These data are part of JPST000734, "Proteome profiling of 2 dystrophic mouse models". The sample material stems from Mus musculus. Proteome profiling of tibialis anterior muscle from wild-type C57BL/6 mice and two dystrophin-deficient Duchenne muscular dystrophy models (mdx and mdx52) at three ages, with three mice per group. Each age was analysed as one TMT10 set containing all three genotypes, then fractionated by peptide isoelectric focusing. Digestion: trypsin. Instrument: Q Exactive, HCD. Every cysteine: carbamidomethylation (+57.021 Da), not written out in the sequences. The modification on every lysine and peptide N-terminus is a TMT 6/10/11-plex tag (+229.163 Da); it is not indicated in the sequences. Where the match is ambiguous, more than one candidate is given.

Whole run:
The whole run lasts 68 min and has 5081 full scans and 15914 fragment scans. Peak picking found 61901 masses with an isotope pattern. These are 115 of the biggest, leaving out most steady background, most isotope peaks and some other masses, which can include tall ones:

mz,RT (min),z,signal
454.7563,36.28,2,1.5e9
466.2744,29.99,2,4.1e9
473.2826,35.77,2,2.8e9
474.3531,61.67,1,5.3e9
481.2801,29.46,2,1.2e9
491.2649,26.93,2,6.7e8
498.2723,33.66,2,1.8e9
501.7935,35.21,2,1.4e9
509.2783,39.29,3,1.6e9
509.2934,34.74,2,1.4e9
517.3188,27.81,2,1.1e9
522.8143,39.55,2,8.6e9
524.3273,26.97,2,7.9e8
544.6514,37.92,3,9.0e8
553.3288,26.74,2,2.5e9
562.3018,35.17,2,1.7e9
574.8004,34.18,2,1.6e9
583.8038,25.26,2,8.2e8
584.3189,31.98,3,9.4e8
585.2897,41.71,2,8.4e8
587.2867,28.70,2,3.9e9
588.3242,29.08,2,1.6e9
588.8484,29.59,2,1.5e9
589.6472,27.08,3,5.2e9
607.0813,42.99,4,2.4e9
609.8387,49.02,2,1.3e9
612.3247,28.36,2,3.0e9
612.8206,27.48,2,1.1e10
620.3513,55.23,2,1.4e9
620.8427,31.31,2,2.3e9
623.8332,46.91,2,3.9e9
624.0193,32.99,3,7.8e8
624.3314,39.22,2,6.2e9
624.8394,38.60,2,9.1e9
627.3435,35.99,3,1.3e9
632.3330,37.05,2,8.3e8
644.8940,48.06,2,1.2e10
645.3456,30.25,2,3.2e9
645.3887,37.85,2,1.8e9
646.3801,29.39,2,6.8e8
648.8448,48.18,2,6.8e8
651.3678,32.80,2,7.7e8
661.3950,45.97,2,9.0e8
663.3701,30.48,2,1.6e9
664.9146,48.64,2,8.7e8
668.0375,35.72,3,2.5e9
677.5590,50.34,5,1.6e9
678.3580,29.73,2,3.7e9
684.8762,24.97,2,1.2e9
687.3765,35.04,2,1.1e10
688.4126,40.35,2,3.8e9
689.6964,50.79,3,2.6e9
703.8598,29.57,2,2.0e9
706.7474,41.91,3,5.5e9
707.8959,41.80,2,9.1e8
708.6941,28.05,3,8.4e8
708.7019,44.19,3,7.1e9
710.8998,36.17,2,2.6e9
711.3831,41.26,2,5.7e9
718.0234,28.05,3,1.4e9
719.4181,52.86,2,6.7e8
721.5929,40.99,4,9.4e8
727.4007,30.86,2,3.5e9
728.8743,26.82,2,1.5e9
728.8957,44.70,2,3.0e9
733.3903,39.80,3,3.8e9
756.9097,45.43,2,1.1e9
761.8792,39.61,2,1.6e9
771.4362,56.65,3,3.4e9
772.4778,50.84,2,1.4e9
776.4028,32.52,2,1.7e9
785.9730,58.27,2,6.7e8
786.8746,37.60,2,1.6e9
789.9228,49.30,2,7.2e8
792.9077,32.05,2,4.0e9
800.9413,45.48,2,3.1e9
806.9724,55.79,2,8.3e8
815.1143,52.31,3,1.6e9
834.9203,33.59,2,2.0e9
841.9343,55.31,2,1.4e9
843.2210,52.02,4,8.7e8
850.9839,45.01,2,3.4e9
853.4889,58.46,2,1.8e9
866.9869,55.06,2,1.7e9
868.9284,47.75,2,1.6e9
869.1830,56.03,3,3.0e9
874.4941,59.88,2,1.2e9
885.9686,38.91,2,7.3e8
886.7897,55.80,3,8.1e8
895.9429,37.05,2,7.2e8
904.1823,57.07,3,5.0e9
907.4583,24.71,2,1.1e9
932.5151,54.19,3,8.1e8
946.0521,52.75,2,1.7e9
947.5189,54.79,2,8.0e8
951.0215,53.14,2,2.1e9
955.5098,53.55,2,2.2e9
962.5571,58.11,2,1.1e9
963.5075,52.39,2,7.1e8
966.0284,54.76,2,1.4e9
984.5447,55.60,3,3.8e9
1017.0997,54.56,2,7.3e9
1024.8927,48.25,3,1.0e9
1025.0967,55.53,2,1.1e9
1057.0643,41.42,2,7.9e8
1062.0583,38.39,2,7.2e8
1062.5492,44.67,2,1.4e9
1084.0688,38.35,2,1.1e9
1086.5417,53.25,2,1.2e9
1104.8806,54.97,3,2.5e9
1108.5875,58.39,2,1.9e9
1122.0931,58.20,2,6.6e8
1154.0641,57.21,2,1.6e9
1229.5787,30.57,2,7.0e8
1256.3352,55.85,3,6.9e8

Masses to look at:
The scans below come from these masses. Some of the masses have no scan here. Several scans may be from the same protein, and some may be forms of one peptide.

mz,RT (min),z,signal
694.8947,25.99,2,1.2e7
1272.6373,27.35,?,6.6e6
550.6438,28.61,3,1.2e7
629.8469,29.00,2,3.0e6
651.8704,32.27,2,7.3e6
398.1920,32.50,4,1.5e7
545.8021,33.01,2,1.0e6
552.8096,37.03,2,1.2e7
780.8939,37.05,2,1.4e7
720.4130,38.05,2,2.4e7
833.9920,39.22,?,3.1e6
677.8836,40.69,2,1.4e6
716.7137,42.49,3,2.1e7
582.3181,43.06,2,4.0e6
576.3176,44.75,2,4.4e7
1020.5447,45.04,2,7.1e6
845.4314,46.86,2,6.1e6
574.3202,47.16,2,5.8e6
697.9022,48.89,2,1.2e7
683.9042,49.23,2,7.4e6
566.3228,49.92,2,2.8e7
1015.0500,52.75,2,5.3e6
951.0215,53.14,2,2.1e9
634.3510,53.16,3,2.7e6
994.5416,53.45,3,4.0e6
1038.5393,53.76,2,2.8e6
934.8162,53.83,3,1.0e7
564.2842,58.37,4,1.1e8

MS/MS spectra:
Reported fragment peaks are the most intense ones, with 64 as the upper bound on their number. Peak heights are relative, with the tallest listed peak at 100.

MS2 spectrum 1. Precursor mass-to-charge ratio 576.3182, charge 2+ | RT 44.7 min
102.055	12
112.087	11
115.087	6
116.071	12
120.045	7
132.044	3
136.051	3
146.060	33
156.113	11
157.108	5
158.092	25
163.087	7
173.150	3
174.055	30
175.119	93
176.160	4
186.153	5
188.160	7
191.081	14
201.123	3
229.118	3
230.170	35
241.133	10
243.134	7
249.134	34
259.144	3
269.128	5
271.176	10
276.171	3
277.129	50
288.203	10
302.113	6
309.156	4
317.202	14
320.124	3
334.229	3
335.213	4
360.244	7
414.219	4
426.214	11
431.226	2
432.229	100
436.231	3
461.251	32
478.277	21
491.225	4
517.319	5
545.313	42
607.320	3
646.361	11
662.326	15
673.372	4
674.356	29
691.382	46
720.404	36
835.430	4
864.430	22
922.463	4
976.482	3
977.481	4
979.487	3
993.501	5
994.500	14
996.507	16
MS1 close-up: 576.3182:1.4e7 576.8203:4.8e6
Hits:
* SDLEW[+3.9949]LR	high
Fragment matches:
102.055 → immonium E
112.087 → immonium R-17
157.108 → y(1)-18
158.092 → y(1)-17
175.119 → y(1)
201.123 → int. DL-28
229.118 → int. DL
230.170 → intact tag
243.134 → int. LE
271.176 → y(2)-17
288.203 → y(2)
302.113 → int. EW[+3.9949]-18
317.202 → b(1)
320.124 → int. EW[+3.9949]
414.219 → b(2)-18
432.229 → b(2)
461.251 → y(3)-17
478.277 → y(3)
517.319 → a(3)
545.313 → b(3)
607.320 → y(4)
646.361 → a(4)
674.356 → b(4)
720.404 → y(5)
835.430 → y(6)
864.430 → b(5)

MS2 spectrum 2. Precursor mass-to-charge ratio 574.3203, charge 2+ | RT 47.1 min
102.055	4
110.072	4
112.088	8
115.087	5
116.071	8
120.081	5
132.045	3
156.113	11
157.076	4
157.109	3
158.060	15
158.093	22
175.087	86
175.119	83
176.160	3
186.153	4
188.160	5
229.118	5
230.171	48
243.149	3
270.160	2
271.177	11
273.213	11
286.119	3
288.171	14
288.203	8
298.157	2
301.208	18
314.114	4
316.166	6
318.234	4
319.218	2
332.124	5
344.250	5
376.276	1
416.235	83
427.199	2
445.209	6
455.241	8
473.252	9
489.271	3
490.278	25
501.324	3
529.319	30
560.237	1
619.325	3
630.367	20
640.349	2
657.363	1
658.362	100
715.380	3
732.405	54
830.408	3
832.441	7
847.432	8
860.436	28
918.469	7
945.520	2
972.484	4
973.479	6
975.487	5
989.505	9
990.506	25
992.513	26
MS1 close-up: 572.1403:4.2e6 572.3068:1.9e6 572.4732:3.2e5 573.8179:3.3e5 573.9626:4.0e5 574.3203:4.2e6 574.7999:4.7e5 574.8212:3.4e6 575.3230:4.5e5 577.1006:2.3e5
Hits:
* ADLEW[+15.9949]LR	high
Fragment matches:
102.055 → immonium E
112.088 → immonium R-17
157.109 → y(1)-18
158.093 → y(1)-17
175.119 → y(1)
229.118 → int. DL
230.171 → intact tag
271.177 → y(2)-17
273.213 → a(1)
288.171 → int. W[+15.9949]L-28
288.203 → y(2)
301.208 → b(1)
314.114 → int. EW[+15.9949]-18
316.166 → int. W[+15.9949]L
332.124 → int. EW[+15.9949]
416.235 → b(2)
427.199 → int. LEW[+15.9949]-18
445.209 → int. LEW[+15.9949]
473.252 → y(3)-17
490.278 → y(3)
501.324 → a(3)
529.319 → b(3)
560.237 → int. DLEW[+15.9949]
619.325 → y(4)
630.367 → a(4)
640.349 → b(4)-18
658.362 → b(4)
715.380 → y(5)-17
732.405 → y(5)
830.408 → y(6)-17
832.441 → a(5)
847.432 → y(6)
860.436 → b(5)

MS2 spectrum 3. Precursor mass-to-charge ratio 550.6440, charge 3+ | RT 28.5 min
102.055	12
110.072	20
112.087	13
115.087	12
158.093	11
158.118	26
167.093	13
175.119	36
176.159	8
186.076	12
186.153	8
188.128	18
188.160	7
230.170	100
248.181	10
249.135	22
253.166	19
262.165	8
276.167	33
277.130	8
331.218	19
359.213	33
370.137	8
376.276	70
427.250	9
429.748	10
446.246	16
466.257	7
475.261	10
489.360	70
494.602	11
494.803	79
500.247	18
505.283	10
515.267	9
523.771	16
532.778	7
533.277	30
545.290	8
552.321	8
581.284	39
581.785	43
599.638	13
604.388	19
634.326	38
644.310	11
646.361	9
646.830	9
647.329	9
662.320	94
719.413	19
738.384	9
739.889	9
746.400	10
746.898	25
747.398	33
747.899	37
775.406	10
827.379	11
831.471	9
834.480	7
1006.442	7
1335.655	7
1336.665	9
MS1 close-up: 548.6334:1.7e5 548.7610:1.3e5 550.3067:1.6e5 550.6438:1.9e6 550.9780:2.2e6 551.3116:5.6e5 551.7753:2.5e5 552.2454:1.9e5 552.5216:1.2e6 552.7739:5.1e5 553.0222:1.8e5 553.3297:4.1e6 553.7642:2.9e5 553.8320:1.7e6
Hits:
* Q[+0.9840]SSEIRDDIK	very high
Fragment matches:
102.055 → immonium E
112.087 → immonium R-17
230.170 → intact tag
331.218 → a(1)
359.213 → b(1)
376.276 → y(1)
429.748 → y(5)-17(2+)
446.246 → b(2)
466.257 → b(6)(2+)
489.360 → y(2)
494.803 → y(6)(2+)
500.247 → int. IRDD
505.283 → a(3)
515.267 → b(3)-18
523.771 → b(7)(2+)
533.277 → b(3)
581.284 → b(8)(2+)
581.785 → b(8)(2+) M+1
604.388 → y(3)
634.326 → a(4)
644.310 → b(4)-18
646.361 → y(9)(2+)
662.320 → b(4)
719.413 → y(4)
775.406 → b(5)

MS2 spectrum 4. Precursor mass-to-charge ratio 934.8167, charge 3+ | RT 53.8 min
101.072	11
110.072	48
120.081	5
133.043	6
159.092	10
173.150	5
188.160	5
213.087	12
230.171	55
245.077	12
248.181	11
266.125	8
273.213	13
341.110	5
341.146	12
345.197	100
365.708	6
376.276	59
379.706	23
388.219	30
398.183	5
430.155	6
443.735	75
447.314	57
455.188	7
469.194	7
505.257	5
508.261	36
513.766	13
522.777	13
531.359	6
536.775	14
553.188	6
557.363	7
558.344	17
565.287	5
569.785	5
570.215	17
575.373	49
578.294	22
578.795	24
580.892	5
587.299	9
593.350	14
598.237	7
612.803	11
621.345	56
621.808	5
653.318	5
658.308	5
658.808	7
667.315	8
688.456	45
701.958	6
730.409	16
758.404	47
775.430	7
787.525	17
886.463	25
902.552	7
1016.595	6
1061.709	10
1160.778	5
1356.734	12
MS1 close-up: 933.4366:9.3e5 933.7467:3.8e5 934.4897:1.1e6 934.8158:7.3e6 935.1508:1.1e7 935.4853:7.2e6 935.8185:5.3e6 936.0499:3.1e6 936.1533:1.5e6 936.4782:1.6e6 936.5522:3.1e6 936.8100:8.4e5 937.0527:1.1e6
Hits:
* N[+0.9840]YLHQWTCLPDQNDVIQAK	very high
Fragment matches:
101.072 → immonium Q
110.072 → immonium H
133.043 → immonium C(cam)
159.092 → immonium W
213.087 → int. PD
230.171 → intact tag
266.125 → int. HQ
341.146 → int. PDQ
345.197 → b(1)
376.276 → y(1)
379.706 → b(4)(2+)
443.735 → b(5)(2+)
447.314 → y(2)
455.188 → int. PDQN
508.261 → b(2)
536.775 → b(6)(2+)
557.363 → y(3)-18
558.344 → y(3)-17
565.287 → int. LHQW
570.215 → int. PDQND
575.373 → y(3)
578.294 → b(7)-18(2+)
578.795 → b(7)-18(2+) M+1
587.299 → b(7)(2+)
593.350 → a(3)
621.345 → b(3)
658.308 → b(8)-18(2+)
658.808 → b(8)-18(2+) M+1
667.315 → b(8)(2+)
688.456 → y(4)
730.409 → a(4)
758.404 → b(4)
787.525 → y(5)
886.463 → b(5)
902.552 → y(6)
1016.595 → y(7)
1356.734 → y(10)

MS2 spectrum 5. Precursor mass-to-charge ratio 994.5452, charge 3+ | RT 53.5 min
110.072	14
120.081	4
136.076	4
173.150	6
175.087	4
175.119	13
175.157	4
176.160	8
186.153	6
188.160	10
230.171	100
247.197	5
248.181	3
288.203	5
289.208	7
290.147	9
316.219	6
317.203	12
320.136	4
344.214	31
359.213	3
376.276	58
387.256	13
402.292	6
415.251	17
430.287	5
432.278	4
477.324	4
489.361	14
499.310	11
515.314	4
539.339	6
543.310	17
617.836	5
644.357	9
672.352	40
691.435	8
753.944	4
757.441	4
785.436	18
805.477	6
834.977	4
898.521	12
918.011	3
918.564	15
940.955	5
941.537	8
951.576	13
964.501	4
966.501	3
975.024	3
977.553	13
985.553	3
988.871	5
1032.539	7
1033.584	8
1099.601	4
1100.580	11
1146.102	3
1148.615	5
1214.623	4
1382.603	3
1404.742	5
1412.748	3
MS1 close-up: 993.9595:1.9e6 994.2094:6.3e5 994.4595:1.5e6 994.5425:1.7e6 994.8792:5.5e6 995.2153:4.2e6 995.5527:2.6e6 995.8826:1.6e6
Hits:
* NAQEILSDNVYKDDLNW[+15.9949]LK	high
Fragment matches:
136.076 → immonium Y
230.171 → intact tag
316.219 → a(1)
344.214 → b(1)
376.276 → y(1)
387.256 → a(2)
415.251 → b(2)
489.361 → y(2)
515.314 → a(3)
543.310 → b(3)
644.357 → a(4)
672.352 → b(4)
691.435 → y(3)
757.441 → a(5)
785.436 → b(5)
805.477 → y(4)
834.977 → y(9)(2+)
898.521 → b(6)
918.564 → y(5)
941.537 → y(11)(2+)
975.024 → b(13)(2+)
985.553 → b(7)
988.871 → precursor-17(3+)
1032.539 → b(14)(2+)
1033.584 → y(6)
1100.580 → b(8)
1146.102 → b(16)(2+)
1148.615 → y(7)
1214.623 → b(9)

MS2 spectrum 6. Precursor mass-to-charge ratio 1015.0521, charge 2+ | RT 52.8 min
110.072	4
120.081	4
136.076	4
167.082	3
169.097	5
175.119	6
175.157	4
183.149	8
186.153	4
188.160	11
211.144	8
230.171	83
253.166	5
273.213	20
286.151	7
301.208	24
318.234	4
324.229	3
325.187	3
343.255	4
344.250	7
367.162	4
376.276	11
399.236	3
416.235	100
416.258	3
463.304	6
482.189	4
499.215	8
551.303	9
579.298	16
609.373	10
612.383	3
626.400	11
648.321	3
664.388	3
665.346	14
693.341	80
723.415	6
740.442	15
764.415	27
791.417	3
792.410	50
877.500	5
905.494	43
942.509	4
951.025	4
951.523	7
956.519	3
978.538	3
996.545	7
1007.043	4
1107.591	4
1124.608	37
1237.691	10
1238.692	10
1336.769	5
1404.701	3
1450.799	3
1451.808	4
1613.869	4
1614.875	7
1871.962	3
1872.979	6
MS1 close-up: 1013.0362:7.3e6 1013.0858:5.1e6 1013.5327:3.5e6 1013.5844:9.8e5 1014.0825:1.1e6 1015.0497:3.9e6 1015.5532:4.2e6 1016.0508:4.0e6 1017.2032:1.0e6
Hits:
* ADYNVLPASENPLLRQ	very high
Fragment matches:
136.076 → immonium Y
169.097 → int. PA
183.149 → int. LP-28
211.144 → int. LP
230.171 → intact tag
273.213 → a(1)
286.151 → y(2)-17
301.208 → b(1)
324.229 → int. PLL
325.187 → int. NPL
399.236 → y(3)-17
416.235 → b(2)
416.258 → y(3)
499.215 → int. PASEN
551.303 → a(3)
579.298 → b(3)
609.373 → y(5)-17
626.400 → y(5)
665.346 → a(4)
693.341 → b(4)
723.415 → y(6)-17
740.442 → y(6)
764.415 → a(5)
792.410 → b(5)
877.500 → a(6)
905.494 → b(6)
956.519 → y(8)
1124.608 → y(10)
1237.691 → y(11)
1238.692 → y(11) M+1
1336.769 → y(12)
1450.799 → y(13)
1451.808 → y(13) M+1

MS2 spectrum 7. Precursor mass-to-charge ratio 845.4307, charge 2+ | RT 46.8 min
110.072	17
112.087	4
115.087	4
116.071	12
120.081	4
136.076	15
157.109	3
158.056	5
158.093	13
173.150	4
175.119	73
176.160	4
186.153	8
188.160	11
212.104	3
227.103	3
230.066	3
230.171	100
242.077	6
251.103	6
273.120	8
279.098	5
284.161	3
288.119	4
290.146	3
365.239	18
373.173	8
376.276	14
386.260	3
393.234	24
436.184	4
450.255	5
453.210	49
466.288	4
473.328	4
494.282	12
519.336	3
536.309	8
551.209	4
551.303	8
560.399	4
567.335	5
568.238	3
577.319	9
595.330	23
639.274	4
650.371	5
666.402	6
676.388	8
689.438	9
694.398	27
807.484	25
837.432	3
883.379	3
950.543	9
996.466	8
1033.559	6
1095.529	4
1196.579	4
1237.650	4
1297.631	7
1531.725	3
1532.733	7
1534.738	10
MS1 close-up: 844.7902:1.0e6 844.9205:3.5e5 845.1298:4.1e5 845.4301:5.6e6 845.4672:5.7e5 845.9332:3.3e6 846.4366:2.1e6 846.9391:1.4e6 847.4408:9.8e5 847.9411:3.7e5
Hits:
* YTTVLE[+14.0157]TADYDR	high
Fragment matches:
112.087 → immonium R-17
136.076 → immonium Y
157.109 → y(1)-18
158.093 → y(1)-17
175.119 → y(1)
230.171 → intact tag
251.103 → int. DY-28
273.120 → y(2)-17
279.098 → int. DY
288.119 → int. TAD
290.146 → y(2)
365.239 → a(1)
393.234 → b(1)
436.184 → y(3)-17
453.210 → y(3)
466.288 → a(2)
494.282 → b(2)
551.209 → y(4)-17
567.335 → a(3)
568.238 → y(4)
577.319 → b(3)-18
595.330 → b(3)
639.274 → y(5)
666.402 → a(4)
676.388 → b(4)-18
694.398 → b(4)
807.484 → b(5)
883.379 → y(7)
950.543 → b(6)
996.466 → y(8)
1095.529 → y(9)
1196.579 → y(10)
1237.650 → b(9)
1297.631 → y(11)

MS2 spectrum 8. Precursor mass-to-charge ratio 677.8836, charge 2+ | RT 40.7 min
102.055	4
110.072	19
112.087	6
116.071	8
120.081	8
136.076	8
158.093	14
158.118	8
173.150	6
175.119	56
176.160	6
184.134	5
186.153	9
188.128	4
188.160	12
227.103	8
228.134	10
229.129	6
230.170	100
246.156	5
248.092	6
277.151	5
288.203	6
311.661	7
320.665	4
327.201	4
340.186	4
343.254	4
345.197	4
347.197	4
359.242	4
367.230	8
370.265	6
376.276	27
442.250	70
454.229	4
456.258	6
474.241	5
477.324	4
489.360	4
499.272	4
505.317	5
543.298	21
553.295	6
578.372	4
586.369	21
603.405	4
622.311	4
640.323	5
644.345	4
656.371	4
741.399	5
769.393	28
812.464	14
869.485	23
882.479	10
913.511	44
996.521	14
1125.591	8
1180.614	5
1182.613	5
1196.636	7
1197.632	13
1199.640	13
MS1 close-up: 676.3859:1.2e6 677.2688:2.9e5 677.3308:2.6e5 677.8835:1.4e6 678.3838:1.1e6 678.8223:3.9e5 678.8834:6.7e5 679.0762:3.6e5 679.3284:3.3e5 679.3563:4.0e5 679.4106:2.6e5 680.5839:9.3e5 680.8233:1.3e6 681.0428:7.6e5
Hits:
* PDTPEINLAR	very high
Fragment matches:
102.055 → immonium E
112.087 → immonium R-17
158.093 → y(1)-17
175.119 → y(1)
227.103 → int. PE
228.134 → int. IN
229.129 → y(2)-17
230.170 → intact tag
246.156 → y(2)
340.186 → int. PEI
359.242 → y(3)
442.250 → b(2)
454.229 → int. PEIN
456.258 → y(4)-17
543.298 → b(3)
586.369 → y(5)
741.399 → a(5)
769.393 → b(5)
812.464 → y(7)
882.479 → b(6)
913.511 → y(8)
996.521 → b(7)

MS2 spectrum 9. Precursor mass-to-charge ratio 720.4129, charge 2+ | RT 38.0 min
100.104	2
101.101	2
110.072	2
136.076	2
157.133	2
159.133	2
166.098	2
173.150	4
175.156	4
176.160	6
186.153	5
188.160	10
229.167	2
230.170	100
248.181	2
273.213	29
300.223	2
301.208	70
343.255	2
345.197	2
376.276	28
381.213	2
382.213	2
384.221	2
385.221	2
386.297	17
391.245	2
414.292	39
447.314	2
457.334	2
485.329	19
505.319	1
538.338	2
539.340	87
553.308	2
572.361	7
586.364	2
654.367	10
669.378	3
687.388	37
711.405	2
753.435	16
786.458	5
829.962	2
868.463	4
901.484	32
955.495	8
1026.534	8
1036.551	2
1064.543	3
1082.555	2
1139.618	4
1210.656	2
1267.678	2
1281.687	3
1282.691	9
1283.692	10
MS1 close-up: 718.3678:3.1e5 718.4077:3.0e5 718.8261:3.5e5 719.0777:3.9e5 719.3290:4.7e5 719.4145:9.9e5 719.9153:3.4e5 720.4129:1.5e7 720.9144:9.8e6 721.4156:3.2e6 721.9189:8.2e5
Hits:
* AIASDVDYK	very high
Fragment matches:
136.076 → immonium Y
230.170 → intact tag
273.213 → a(1)
301.208 → b(1)
376.276 → y(1)
386.297 → a(2)
414.292 → b(2)
457.334 → a(3)
485.329 → b(3)
539.340 → y(2)
572.361 → b(4)
654.367 → y(3)
669.378 → b(5)-18
687.388 → b(5)
711.405 → precursor-18(2+)
753.435 → y(4)
786.458 → b(6)
868.463 → y(5)
901.484 → b(7)
955.495 → y(6)
1026.534 → y(7)
1036.551 → a(8)
1064.543 → b(8)
1139.618 → y(8)

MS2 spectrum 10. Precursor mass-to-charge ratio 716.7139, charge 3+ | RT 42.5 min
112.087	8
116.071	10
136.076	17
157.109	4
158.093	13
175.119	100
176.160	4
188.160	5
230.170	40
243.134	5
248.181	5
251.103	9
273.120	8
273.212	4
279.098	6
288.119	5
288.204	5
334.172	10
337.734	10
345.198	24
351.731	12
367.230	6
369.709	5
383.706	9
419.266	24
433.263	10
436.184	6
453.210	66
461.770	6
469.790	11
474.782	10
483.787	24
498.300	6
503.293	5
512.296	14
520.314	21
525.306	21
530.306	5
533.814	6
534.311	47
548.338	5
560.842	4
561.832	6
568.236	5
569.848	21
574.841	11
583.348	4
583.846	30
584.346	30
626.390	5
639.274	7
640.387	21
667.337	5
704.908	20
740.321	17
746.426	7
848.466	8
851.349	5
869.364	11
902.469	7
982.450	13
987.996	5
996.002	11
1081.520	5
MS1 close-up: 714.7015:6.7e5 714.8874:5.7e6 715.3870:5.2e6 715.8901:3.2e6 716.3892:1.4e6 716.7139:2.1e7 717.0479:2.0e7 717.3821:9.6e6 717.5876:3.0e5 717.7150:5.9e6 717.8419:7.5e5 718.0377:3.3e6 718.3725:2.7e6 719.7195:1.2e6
Relative to scan 7, the neutral mass is about 458.27 Da heavier. Recurring here: scan 7's y(1), y(3), y(4) and y(5).
Hits:
* DKYTTVLETADYDR	very high
Fragment matches:
112.087 → immonium R-17
136.076 → immonium Y
157.109 → y(1)-18
158.093 → y(1)-17
175.119 → y(1)
230.170 → intact tag
243.134 → int. LE
251.103 → int. DY-28
273.120 → y(2)-17
279.098 → int. DY
288.119 → int. TAD
345.198 → b(1)
351.731 → b(2)(2+)
433.263 → b(3)(2+)
436.184 → y(3)-17
453.210 → y(3)
474.782 → b(4)-18(2+)
483.787 → b(4)(2+)
525.306 → b(5)-18(2+)
534.311 → b(5)(2+)
568.236 → y(4)
574.841 → b(6)-18(2+)
583.846 → b(6)(2+)
584.346 → b(6)(2+) M+1
639.274 → y(5)
640.387 → b(7)(2+)
704.908 → b(8)(2+)
740.321 → y(6)
746.426 → b(9)-18(2+)
848.466 → b(11)(2+)
851.349 → y(7)-18
869.364 → y(7)
902.469 → y(13)(2+)
982.450 → y(8)
1081.520 → y(9)

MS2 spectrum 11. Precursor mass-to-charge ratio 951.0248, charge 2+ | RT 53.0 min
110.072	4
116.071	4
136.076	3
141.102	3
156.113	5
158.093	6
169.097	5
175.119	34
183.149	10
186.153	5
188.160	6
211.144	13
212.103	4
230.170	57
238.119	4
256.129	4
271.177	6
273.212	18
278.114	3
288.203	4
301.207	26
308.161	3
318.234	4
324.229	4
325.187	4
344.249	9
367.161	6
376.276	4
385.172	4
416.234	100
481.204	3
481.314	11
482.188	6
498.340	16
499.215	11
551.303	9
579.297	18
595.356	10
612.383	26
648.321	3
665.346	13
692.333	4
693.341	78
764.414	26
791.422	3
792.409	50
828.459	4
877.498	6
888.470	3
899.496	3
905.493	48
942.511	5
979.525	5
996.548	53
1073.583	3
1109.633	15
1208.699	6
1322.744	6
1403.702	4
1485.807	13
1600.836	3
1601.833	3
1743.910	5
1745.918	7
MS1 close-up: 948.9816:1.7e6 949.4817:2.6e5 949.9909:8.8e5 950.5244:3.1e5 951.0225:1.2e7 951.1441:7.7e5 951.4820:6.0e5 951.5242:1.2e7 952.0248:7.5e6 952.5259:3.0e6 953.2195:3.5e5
Relative to scan 6, the neutral mass is about 128.05 Da lighter. Shared peaks include that scan's b(1), b(2), b(3), b(4), b(5) and b(6). Moved by the same mass: that scan's y(3) to 288.203 (y(2) here), y(5) to 498.340 (y(4) here), y(6) to 612.383 (y(5) here), y(8) to 828.459 (y(7) here), y(10) to 996.548 (y(9) here).
Hits:
* ADYNVLPASENPLLR	very high
Fragment matches:
136.076 → immonium Y
141.102 → int. PA-28
158.093 → y(1)-17
169.097 → int. PA
175.119 → y(1)
183.149 → int. LP-28
211.144 → int. LP
212.103 → int. NP
230.170 → intact tag
238.119 → int. PAS-18
256.129 → int. PAS
271.177 → y(2)-17
273.212 → a(1)
278.114 → int. YN
288.203 → y(2)
301.207 → b(1)
324.229 → int. PLL
325.187 → int. NPL
385.172 → int. PASE
416.234 → b(2)
481.314 → y(4)-17
498.340 → y(4)
499.215 → int. PASEN
551.303 → a(3)
579.297 → b(3)
595.356 → y(5)-17
612.383 → y(5)
665.346 → a(4)
693.341 → b(4)
764.414 → a(5)
792.409 → b(5)
828.459 → y(7)
877.498 → a(6)
888.470 → b(6)-17
899.496 → y(8)
905.493 → b(6)
942.511 → precursor-17(2+)
979.525 → y(9)-17
996.548 → y(9)
1073.583 → b(8)
1109.633 → y(10)
1208.699 → y(11)
1322.744 → y(12)
1403.702 → b(11)
1485.807 → y(13)
1600.836 → y(14)
1601.833 → y(14) M+1

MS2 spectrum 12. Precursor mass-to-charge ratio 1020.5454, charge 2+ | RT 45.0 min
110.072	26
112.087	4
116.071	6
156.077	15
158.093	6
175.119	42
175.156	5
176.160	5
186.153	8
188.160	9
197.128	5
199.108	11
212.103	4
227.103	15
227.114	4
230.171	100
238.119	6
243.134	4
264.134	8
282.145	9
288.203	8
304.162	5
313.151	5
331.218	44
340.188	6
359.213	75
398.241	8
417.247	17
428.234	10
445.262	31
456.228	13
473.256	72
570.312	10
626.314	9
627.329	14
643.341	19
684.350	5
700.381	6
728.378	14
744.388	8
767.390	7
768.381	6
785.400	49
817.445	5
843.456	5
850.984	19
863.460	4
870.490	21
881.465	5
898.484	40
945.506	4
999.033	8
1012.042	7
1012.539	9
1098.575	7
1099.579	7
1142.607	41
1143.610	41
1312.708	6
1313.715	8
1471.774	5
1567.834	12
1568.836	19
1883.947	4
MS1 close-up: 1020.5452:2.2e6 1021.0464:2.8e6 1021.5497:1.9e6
Hits:
* ENPGTGIPTTVTPEIER	very high
Fragment matches:
112.087 → immonium R-17
158.093 → y(1)-17
175.119 → y(1)
199.108 → int. PT
212.103 → int. NP
227.103 → int. PE
230.171 → intact tag
243.134 → int. EI
304.162 → y(2)
313.151 → int. PGTG
331.218 → a(1)
340.188 → int. PEI
359.213 → b(1)
417.247 → y(3)
445.262 → a(2)
456.228 → b(2)-17
473.256 → b(2)
570.312 → b(3)
626.314 → y(5)-17
627.329 → b(4)
643.341 → y(5)
700.381 → a(5)
728.378 → b(5)
744.388 → y(6)
767.390 → b(6)-18
785.400 → b(6)
843.456 → y(7)
870.490 → a(7)
881.465 → b(7)-17
898.484 → b(7)
1142.607 → y(10)
1143.610 → y(10) M+1
1312.708 → y(12)
1313.715 → y(12) M+1
1567.834 → y(15)
1568.836 → y(15) M+1

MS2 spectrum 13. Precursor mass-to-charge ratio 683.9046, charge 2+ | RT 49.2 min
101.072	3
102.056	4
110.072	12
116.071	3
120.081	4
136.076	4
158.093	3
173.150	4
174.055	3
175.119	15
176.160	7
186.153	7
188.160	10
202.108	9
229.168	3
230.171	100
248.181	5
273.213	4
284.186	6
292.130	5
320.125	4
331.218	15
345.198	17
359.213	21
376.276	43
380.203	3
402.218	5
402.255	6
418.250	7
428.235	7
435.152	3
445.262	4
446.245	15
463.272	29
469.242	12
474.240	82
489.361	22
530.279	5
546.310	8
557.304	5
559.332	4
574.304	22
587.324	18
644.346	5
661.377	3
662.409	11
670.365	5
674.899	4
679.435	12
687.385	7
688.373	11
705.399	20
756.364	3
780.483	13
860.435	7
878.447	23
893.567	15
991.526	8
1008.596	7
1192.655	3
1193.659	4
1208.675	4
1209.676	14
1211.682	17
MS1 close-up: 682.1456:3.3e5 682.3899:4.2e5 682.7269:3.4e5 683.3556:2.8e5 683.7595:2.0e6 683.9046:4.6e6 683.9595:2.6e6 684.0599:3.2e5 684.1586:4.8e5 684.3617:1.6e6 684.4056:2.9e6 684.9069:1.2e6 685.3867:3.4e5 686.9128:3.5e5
Hits:
* EDLTW[+3.9949]LK	high
Fragment matches:
102.056 → immonium E
230.171 → intact tag
292.130 → int. TW[+3.9949]
331.218 → a(1)
359.213 → b(1)
376.276 → y(1)
446.245 → a(2)
474.240 → b(2)
489.361 → y(2)
559.332 → a(3)
587.324 → b(3)
662.409 → y(3)-17
670.365 → b(4)-18
674.899 → precursor-18(2+)
679.435 → y(3)
688.373 → b(4)
780.483 → y(4)
860.435 → b(5)-18
878.447 → b(5)
893.567 → y(5)
991.526 → b(6)
1008.596 → y(6)

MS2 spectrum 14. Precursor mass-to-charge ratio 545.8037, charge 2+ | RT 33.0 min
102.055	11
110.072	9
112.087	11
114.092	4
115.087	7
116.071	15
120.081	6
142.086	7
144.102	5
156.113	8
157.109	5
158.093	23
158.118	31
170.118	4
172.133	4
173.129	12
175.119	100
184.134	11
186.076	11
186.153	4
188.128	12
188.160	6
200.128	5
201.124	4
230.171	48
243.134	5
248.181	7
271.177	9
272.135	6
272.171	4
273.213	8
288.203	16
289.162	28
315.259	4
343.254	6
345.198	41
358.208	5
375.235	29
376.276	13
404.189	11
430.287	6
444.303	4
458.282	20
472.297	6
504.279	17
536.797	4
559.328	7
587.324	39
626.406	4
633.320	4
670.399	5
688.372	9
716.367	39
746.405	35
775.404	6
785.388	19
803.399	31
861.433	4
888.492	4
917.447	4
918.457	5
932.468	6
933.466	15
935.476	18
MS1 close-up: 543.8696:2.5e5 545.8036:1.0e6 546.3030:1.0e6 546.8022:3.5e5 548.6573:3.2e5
Hits:
* DLEESIR	very high
Fragment matches:
102.055 → immonium E
112.087 → immonium R-17
157.109 → y(1)-18
158.093 → y(1)-17
173.129 → int. SI-28
175.119 → y(1)
201.124 → int. SI
230.171 → intact tag
243.134 → int. LE
271.177 → y(2)-17
288.203 → y(2)
345.198 → b(1)
358.208 → y(3)-17
375.235 → y(3)
430.287 → a(2)
458.282 → b(2)
504.279 → y(4)
536.797 → precursor-18(2+)
559.328 → a(3)
587.324 → b(3)
633.320 → y(5)
688.372 → a(4)
716.367 → b(4)
746.405 → y(6)
775.404 → a(5)
785.388 → b(5)-18
803.399 → b(5)

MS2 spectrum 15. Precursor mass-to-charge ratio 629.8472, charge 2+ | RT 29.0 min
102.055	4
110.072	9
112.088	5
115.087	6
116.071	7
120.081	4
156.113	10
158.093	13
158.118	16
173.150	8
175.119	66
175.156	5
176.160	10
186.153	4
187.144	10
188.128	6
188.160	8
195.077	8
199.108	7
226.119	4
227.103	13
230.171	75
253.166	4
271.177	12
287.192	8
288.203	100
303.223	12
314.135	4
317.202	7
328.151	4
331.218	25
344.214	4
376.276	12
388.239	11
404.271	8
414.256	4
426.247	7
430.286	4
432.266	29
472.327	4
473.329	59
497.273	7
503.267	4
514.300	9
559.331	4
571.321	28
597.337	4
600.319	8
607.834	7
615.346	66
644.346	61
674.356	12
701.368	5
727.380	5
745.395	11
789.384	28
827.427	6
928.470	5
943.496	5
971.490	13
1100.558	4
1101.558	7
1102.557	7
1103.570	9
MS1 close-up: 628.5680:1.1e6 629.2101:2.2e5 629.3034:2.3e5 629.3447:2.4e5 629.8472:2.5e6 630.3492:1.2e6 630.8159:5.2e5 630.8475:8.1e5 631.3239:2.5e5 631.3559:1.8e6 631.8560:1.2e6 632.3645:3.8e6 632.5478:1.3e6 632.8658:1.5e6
Hits:
* TTPDTPEIR	very high
Fragment matches:
102.055 → immonium E
112.088 → immonium R-17
158.093 → y(1)-17
175.119 → y(1)
199.108 → int. TP
227.103 → int. PE
230.171 → intact tag
271.177 → y(2)-17
288.203 → y(2)
303.223 → a(1)
314.135 → int. TPD
328.151 → int. TPE
331.218 → b(1)
404.271 → a(2)
414.256 → b(2)-18
432.266 → b(2)
497.273 → y(4)-17
514.300 → y(4)
597.337 → y(5)-18
615.346 → y(5)
644.346 → b(4)
727.380 → b(5)-18
745.395 → b(5)
827.427 → y(7)
928.470 → y(8)
943.496 → a(7)
971.490 → b(7)

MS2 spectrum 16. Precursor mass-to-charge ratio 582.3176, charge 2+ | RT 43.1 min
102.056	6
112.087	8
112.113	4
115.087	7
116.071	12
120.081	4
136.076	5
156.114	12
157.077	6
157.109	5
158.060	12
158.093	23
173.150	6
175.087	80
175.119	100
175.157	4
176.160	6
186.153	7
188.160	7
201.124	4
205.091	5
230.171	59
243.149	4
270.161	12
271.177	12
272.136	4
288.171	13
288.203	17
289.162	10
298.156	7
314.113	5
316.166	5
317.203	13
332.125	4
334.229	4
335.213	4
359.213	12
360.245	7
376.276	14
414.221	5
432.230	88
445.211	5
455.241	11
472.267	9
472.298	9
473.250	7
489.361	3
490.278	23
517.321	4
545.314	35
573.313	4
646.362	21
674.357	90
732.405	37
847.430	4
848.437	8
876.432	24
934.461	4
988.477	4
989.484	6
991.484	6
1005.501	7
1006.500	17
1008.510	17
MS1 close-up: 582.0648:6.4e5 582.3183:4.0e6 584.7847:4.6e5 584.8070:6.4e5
Compared with scan 1, the neutral mass is about 12.00 Da heavier. Shared peaks include that scan's b(1), b(2), b(3), b(4), y(1) and y(2). Shifted by that mass: that scan's b(5) to 876.432, y(3) to 490.278, y(5) to 732.405, y(6) to 847.430.
Hits:
* SDLEW[+15.9949]LR	high
Fragment matches:
102.056 → immonium E
112.087 → immonium R-17
157.109 → y(1)-18
158.093 → y(1)-17
175.119 → y(1)
230.171 → intact tag
271.177 → y(2)-17
288.171 → int. W[+15.9949]L-28
288.203 → y(2)
314.113 → int. EW[+15.9949]-18
316.166 → int. W[+15.9949]L
317.203 → b(1)
332.125 → int. EW[+15.9949]
414.221 → b(2)-18
432.230 → b(2)
445.211 → int. LEW[+15.9949]
472.267 → y(3)-18
473.250 → y(3)-17
490.278 → y(3)
517.321 → a(3)
545.314 → b(3)
573.313 → precursor-18(2+)
646.362 → a(4)
674.357 → b(4)
732.405 → y(5)
847.430 → y(6)
848.437 → a(5)
876.432 → b(5)

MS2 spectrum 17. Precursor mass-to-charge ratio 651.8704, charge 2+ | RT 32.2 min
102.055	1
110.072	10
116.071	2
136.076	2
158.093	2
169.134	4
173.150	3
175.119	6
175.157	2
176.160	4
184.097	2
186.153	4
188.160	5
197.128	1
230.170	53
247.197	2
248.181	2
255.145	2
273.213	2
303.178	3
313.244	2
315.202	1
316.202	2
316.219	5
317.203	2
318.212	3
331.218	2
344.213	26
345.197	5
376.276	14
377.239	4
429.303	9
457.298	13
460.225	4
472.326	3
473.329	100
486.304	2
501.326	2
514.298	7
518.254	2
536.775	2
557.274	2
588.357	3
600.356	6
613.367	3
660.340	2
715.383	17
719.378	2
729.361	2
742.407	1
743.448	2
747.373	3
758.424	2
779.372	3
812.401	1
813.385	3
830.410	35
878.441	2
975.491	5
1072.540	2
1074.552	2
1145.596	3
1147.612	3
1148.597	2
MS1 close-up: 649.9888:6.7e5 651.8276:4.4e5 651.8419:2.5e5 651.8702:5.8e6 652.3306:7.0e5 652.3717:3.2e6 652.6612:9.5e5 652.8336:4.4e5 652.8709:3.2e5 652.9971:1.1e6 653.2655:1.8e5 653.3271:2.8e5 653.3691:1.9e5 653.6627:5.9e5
Hits:
* NIE[+14.0157]DDPK	high
Fragment matches:
230.170 → intact tag
316.219 → a(1)
344.213 → b(1)
376.276 → y(1)
429.303 → a(2)
457.298 → b(2)
473.329 → y(2)
588.357 → y(3)
600.356 → b(3)
715.383 → b(4)
812.401 → b(5)-18
813.385 → b(5)-17
830.410 → b(5)

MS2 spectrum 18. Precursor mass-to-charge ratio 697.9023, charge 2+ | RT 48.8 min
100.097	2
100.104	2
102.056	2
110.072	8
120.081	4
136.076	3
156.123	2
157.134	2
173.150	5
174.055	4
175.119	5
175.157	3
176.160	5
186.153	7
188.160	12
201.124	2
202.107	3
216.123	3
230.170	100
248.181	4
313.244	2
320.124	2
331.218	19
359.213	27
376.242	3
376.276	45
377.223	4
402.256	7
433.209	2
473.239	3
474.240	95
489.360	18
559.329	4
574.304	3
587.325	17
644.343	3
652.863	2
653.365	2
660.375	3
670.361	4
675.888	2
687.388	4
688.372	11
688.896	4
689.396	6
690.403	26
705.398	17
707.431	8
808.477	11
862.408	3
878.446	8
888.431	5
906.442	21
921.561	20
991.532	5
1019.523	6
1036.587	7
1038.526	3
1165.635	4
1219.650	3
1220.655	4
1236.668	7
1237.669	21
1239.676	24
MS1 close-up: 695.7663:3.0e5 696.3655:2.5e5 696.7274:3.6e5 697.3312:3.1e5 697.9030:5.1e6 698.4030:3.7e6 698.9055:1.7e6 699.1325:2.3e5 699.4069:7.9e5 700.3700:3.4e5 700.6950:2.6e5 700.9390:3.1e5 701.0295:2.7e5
Against scan 13, this peptide measures about 28.00 Da heavier. Shared peaks include scan 13's b(1), b(2), b(3), b(4), y(1) and y(2). Moved by the same mass: scan 13's b(5) to 906.442, b(6) to 1019.523, y(3) to 707.431, y(4) to 808.477, y(5) to 921.561.
Hits:
* EDLTW[+31.9898]LK	high
Fragment matches:
102.056 → immonium E
230.170 → intact tag
320.124 → int. TW[+31.9898]
331.218 → a(1)
359.213 → b(1)
376.276 → y(1)
433.209 → int. LTW[+31.9898]
474.240 → b(2)
489.360 → y(2)
559.329 → a(3)
587.325 → b(3)
660.375 → a(4)
670.361 → b(4)-18
688.372 → b(4)
688.896 → precursor-18(2+)
690.403 → y(3)-17
707.431 → y(3)
808.477 → y(4)
878.446 → a(5)
888.431 → b(5)-18
906.442 → b(5)
921.561 → y(5)
991.532 → a(6)
1019.523 → b(6)
1036.587 → y(6)

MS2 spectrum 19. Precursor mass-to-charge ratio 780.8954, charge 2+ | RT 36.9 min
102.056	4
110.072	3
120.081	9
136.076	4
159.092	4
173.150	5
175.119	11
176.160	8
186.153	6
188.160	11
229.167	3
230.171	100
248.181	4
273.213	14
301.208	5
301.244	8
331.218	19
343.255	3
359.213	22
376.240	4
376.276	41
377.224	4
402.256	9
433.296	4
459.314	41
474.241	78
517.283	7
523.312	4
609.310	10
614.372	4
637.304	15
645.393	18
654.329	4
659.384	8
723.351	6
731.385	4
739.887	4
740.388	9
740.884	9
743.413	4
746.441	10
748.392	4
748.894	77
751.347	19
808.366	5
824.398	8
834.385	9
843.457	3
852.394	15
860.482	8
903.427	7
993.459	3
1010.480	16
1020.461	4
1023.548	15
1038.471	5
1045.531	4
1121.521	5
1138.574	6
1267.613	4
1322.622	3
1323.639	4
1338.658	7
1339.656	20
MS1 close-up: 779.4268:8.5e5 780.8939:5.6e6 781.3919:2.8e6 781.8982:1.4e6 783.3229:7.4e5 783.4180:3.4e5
Hits:
* EDYNTWM[+15.9949]K	very high
Fragment matches:
102.056 → immonium E
136.076 → immonium Y
159.092 → immonium W
230.171 → intact tag
331.218 → a(1)
359.213 → b(1)
376.276 → y(1)
459.314 → y(2)-64
474.241 → b(2)
523.312 → y(2)
609.310 → a(3)
637.304 → b(3)
645.393 → y(3)-64
723.351 → a(4)
746.441 → y(4)-64
748.894 → precursor-64(2+)
751.347 → b(4)
824.398 → a(5)
834.385 → b(5)-18
852.394 → b(5)
860.482 → y(5)-64
1010.480 → a(6)
1020.461 → b(6)-18
1023.548 → y(6)-64
1038.471 → b(6)
1138.574 → y(7)-64
Likely also present: ATDAEADVASLNR, charge 2, m/z 781.41; its peaks: y(1) 175.119, b(2) 402.256, b(3) 517.283, y(6) 659.384, b(7) 903.427, y(10) 1045.531

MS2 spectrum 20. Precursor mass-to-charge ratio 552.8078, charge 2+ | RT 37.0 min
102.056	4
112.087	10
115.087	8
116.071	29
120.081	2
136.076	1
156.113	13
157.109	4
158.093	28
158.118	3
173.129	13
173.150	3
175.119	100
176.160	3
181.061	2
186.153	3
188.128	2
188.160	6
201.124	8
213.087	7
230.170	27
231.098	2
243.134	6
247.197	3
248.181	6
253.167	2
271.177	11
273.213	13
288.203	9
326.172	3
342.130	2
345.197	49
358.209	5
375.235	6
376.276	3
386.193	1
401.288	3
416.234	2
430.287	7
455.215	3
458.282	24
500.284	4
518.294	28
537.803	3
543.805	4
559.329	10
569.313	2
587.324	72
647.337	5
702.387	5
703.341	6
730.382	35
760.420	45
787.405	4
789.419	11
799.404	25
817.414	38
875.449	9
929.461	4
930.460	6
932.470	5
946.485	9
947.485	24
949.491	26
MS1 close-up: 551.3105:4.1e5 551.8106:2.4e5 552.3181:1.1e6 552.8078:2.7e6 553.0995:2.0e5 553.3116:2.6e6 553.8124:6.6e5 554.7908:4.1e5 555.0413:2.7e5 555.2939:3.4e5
Compared with scan 14, the neutral mass is about 14.01 Da heavier. Recurring here: scan 14's b(1), b(2), b(3), y(1), y(2) and y(3). Shifted by that mass: scan 14's b(4) to 730.382, b(5) to 817.414, y(4) to 518.294, y(5) to 647.337, y(6) to 760.420.
Hits:
* DLEE[+14.0157]SIR	high
Fragment matches:
102.056 → immonium E
112.087 → immonium R-17
157.109 → y(1)-18
158.093 → y(1)-17
173.129 → int. SI-28
175.119 → y(1)
201.124 → int. SI
213.087 → int. E[+14.0157]S-18
230.170 → intact tag
231.098 → int. E[+14.0157]S
243.134 → int. LE
271.177 → y(2)-17
288.203 → y(2)
345.197 → b(1)
358.209 → y(3)-17
375.235 → y(3)
386.193 → int. LEE[+14.0157]
430.287 → a(2)
458.282 → b(2)
500.284 → y(4)-18
518.294 → y(4)
543.805 → precursor-18(2+)
559.329 → a(3)
569.313 → b(3)-18
587.324 → b(3)
647.337 → y(5)
702.387 → a(4)
730.382 → b(4)
760.420 → y(6)
789.419 → a(5)
799.404 → b(5)-18
817.414 → b(5)

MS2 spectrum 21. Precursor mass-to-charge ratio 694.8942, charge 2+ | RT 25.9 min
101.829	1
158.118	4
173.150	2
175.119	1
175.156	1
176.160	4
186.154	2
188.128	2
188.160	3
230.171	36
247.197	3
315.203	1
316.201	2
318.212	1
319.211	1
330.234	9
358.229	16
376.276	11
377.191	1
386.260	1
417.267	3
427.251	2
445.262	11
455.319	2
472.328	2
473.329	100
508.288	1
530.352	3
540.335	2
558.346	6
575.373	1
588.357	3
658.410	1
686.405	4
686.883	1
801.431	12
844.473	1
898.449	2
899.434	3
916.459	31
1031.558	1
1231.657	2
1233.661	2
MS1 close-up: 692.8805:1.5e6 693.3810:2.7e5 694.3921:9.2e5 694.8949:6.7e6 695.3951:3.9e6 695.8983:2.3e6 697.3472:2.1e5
Hits:
* QSLQDDPK	very high
Fragment matches:
230.171 → intact tag
330.234 → a(1)
358.229 → b(1)
376.276 → y(1)
417.267 → a(2)
427.251 → b(2)-18
445.262 → b(2)
455.319 → y(2)-18
473.329 → y(2)
530.352 → a(3)
540.335 → b(3)-18
558.346 → b(3)
588.357 → y(3)
658.410 → a(4)
686.405 → b(4)
801.431 → b(5)
898.449 → b(6)-18
899.434 → b(6)-17
916.459 → b(6)
1031.558 → y(7)

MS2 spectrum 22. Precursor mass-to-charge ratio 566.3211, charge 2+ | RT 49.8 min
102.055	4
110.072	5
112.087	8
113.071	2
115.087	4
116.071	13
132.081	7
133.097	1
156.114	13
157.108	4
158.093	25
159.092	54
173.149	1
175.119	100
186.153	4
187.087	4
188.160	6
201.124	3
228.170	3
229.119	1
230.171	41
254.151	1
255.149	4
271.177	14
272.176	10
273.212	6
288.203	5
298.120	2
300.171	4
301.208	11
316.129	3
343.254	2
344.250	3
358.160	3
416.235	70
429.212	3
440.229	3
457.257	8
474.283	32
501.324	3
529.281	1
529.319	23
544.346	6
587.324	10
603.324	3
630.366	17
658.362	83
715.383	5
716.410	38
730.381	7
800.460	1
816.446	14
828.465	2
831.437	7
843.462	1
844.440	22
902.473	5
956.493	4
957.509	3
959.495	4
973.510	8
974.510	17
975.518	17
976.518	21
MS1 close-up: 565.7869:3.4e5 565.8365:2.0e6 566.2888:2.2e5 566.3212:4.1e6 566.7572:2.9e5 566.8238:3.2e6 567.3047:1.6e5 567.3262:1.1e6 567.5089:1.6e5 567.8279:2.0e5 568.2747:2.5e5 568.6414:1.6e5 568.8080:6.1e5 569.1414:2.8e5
Against scan 2, this peptide measures about 16.00 Da lighter. Recurring here: scan 2's b(1), b(2), b(3), b(4), y(1) and y(2). Shifted by that mass: scan 2's b(5) to 844.440, y(3) to 474.283, y(4) to 603.324, y(5) to 716.410, y(6) to 831.437.
Hits:
* ADLEWLR	very high
Fragment matches:
102.055 → immonium E
112.087 → immonium R-17
157.108 → y(1)-18
158.093 → y(1)-17
159.092 → immonium W
175.119 → y(1)
201.124 → int. DL-28
229.119 → int. DL
230.171 → intact tag
271.177 → y(2)-17
272.176 → int. WL-28
273.212 → a(1)
288.203 → y(2)
298.120 → int. EW-18
300.171 → int. WL
301.208 → b(1)
316.129 → int. EW
358.160 → int. DLE
416.235 → b(2)
429.212 → int. LEW
457.257 → y(3)-17
474.283 → y(3)
501.324 → a(3)
529.319 → b(3)
603.324 → y(4)
630.366 → a(4)
658.362 → b(4)
716.410 → y(5)
816.446 → a(5)
831.437 → y(6)
844.440 → b(5)

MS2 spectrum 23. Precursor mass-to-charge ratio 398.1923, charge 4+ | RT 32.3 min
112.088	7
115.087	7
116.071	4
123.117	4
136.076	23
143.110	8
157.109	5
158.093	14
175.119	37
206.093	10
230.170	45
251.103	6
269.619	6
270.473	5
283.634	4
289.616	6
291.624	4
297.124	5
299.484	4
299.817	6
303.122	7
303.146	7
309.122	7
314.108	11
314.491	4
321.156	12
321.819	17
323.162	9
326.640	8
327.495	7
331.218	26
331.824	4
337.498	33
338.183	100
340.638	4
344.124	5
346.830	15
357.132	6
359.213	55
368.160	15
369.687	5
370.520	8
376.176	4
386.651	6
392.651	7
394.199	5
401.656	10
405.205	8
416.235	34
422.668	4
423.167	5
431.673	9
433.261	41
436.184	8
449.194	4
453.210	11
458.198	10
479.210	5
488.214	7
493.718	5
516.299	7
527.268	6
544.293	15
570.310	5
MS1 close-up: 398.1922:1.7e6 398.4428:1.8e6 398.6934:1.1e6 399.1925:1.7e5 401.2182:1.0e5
Hits:
* EGQALASNVDYR, carrying a calcium ion in place of two protons (+37.947 Da) at an undetermined site	high
Fragment matches:
112.088 → immonium R-17
136.076 → immonium Y
157.109 → y(1)-18
158.093 → y(1)-17
175.119 → y(1)
230.170 → intact tag
321.156 → y(2)-17
331.218 → a(1)
338.183 → y(2)
344.124 → y(5)-17(2+)
359.213 → b(1)
416.235 → b(2)
422.668 → y(7)-18(2+)
431.673 → y(7)(2+)
479.210 → y(8)-18(2+)
488.214 → y(8)(2+)
516.299 → a(3)
527.268 → b(3)-17
544.293 → b(3)

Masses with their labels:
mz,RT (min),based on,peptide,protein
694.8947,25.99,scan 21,QSLQDDPK,Neb
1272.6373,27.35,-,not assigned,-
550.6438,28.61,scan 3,Q[+0.9840]SSEIRDDIK,Neb
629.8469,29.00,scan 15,TTPDTPEIR,Neb
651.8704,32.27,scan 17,NIE[+14.0157]DDPK,Neb
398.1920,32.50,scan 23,"EGQALASNVDYR, carrying a calcium ion in place of two protons (+37.947 Da) at an undetermined site",Neb
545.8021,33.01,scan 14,DLEESIR,Neb
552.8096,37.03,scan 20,DLEE[+14.0157]SIR,Neb
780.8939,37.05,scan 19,EDYNTWM[+15.9949]K,Neb
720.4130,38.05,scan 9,AIASDVDYK,Neb
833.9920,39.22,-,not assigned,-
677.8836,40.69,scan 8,PDTPEINLAR,Neb
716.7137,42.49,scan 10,DKYTTVLETADYDR,Neb
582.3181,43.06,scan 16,SDLEW[+15.9949]LR,Neb
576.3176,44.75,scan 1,SDLEW[+3.9949]LR,Neb
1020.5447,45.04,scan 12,ENPGTGIPTTVTPEIER,Neb
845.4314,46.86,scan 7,YTTVLE[+14.0157]TADYDR,Neb
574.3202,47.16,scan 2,ADLEW[+15.9949]LR,Neb
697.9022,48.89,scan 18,EDLTW[+31.9898]LK,Neb
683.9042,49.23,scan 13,EDLTW[+3.9949]LK,Neb
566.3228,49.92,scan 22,ADLEWLR,Neb
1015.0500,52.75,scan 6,ADYNVLPASENPLLRQ,Neb
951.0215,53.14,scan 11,ADYNVLPASENPLLR,Neb
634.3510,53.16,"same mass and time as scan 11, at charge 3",ADYNVLPASENPLLR,Neb
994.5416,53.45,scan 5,NAQEILSDNVYKDDLNW[+15.9949]LK,Neb
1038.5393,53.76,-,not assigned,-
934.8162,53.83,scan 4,N[+0.9840]YLHQWTCLPDQNDVIQAK,Neb
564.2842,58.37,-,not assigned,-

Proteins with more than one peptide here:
- Scans 1, 2, 3, 4, 5, 6, 7, 8, 9, 10, 11, 12, 13, 14, 15, 16, 17, 18, 19, 20, 21, 22 and 23: 19 peptides of Nebulin (Neb, A0A571BF58). These scans cover residues 354-369, 905-913, 1098-1105, 1189-1196, 2378-2396, 2409-2415, 3291-3297, 3867-3873, 4553-4564, 4677-4686, 4894-4903, 5313-5331, 5402-5415, 5758-5766, 6062-6068, 6736-6742 and 6977-6993 of its 7523 residues.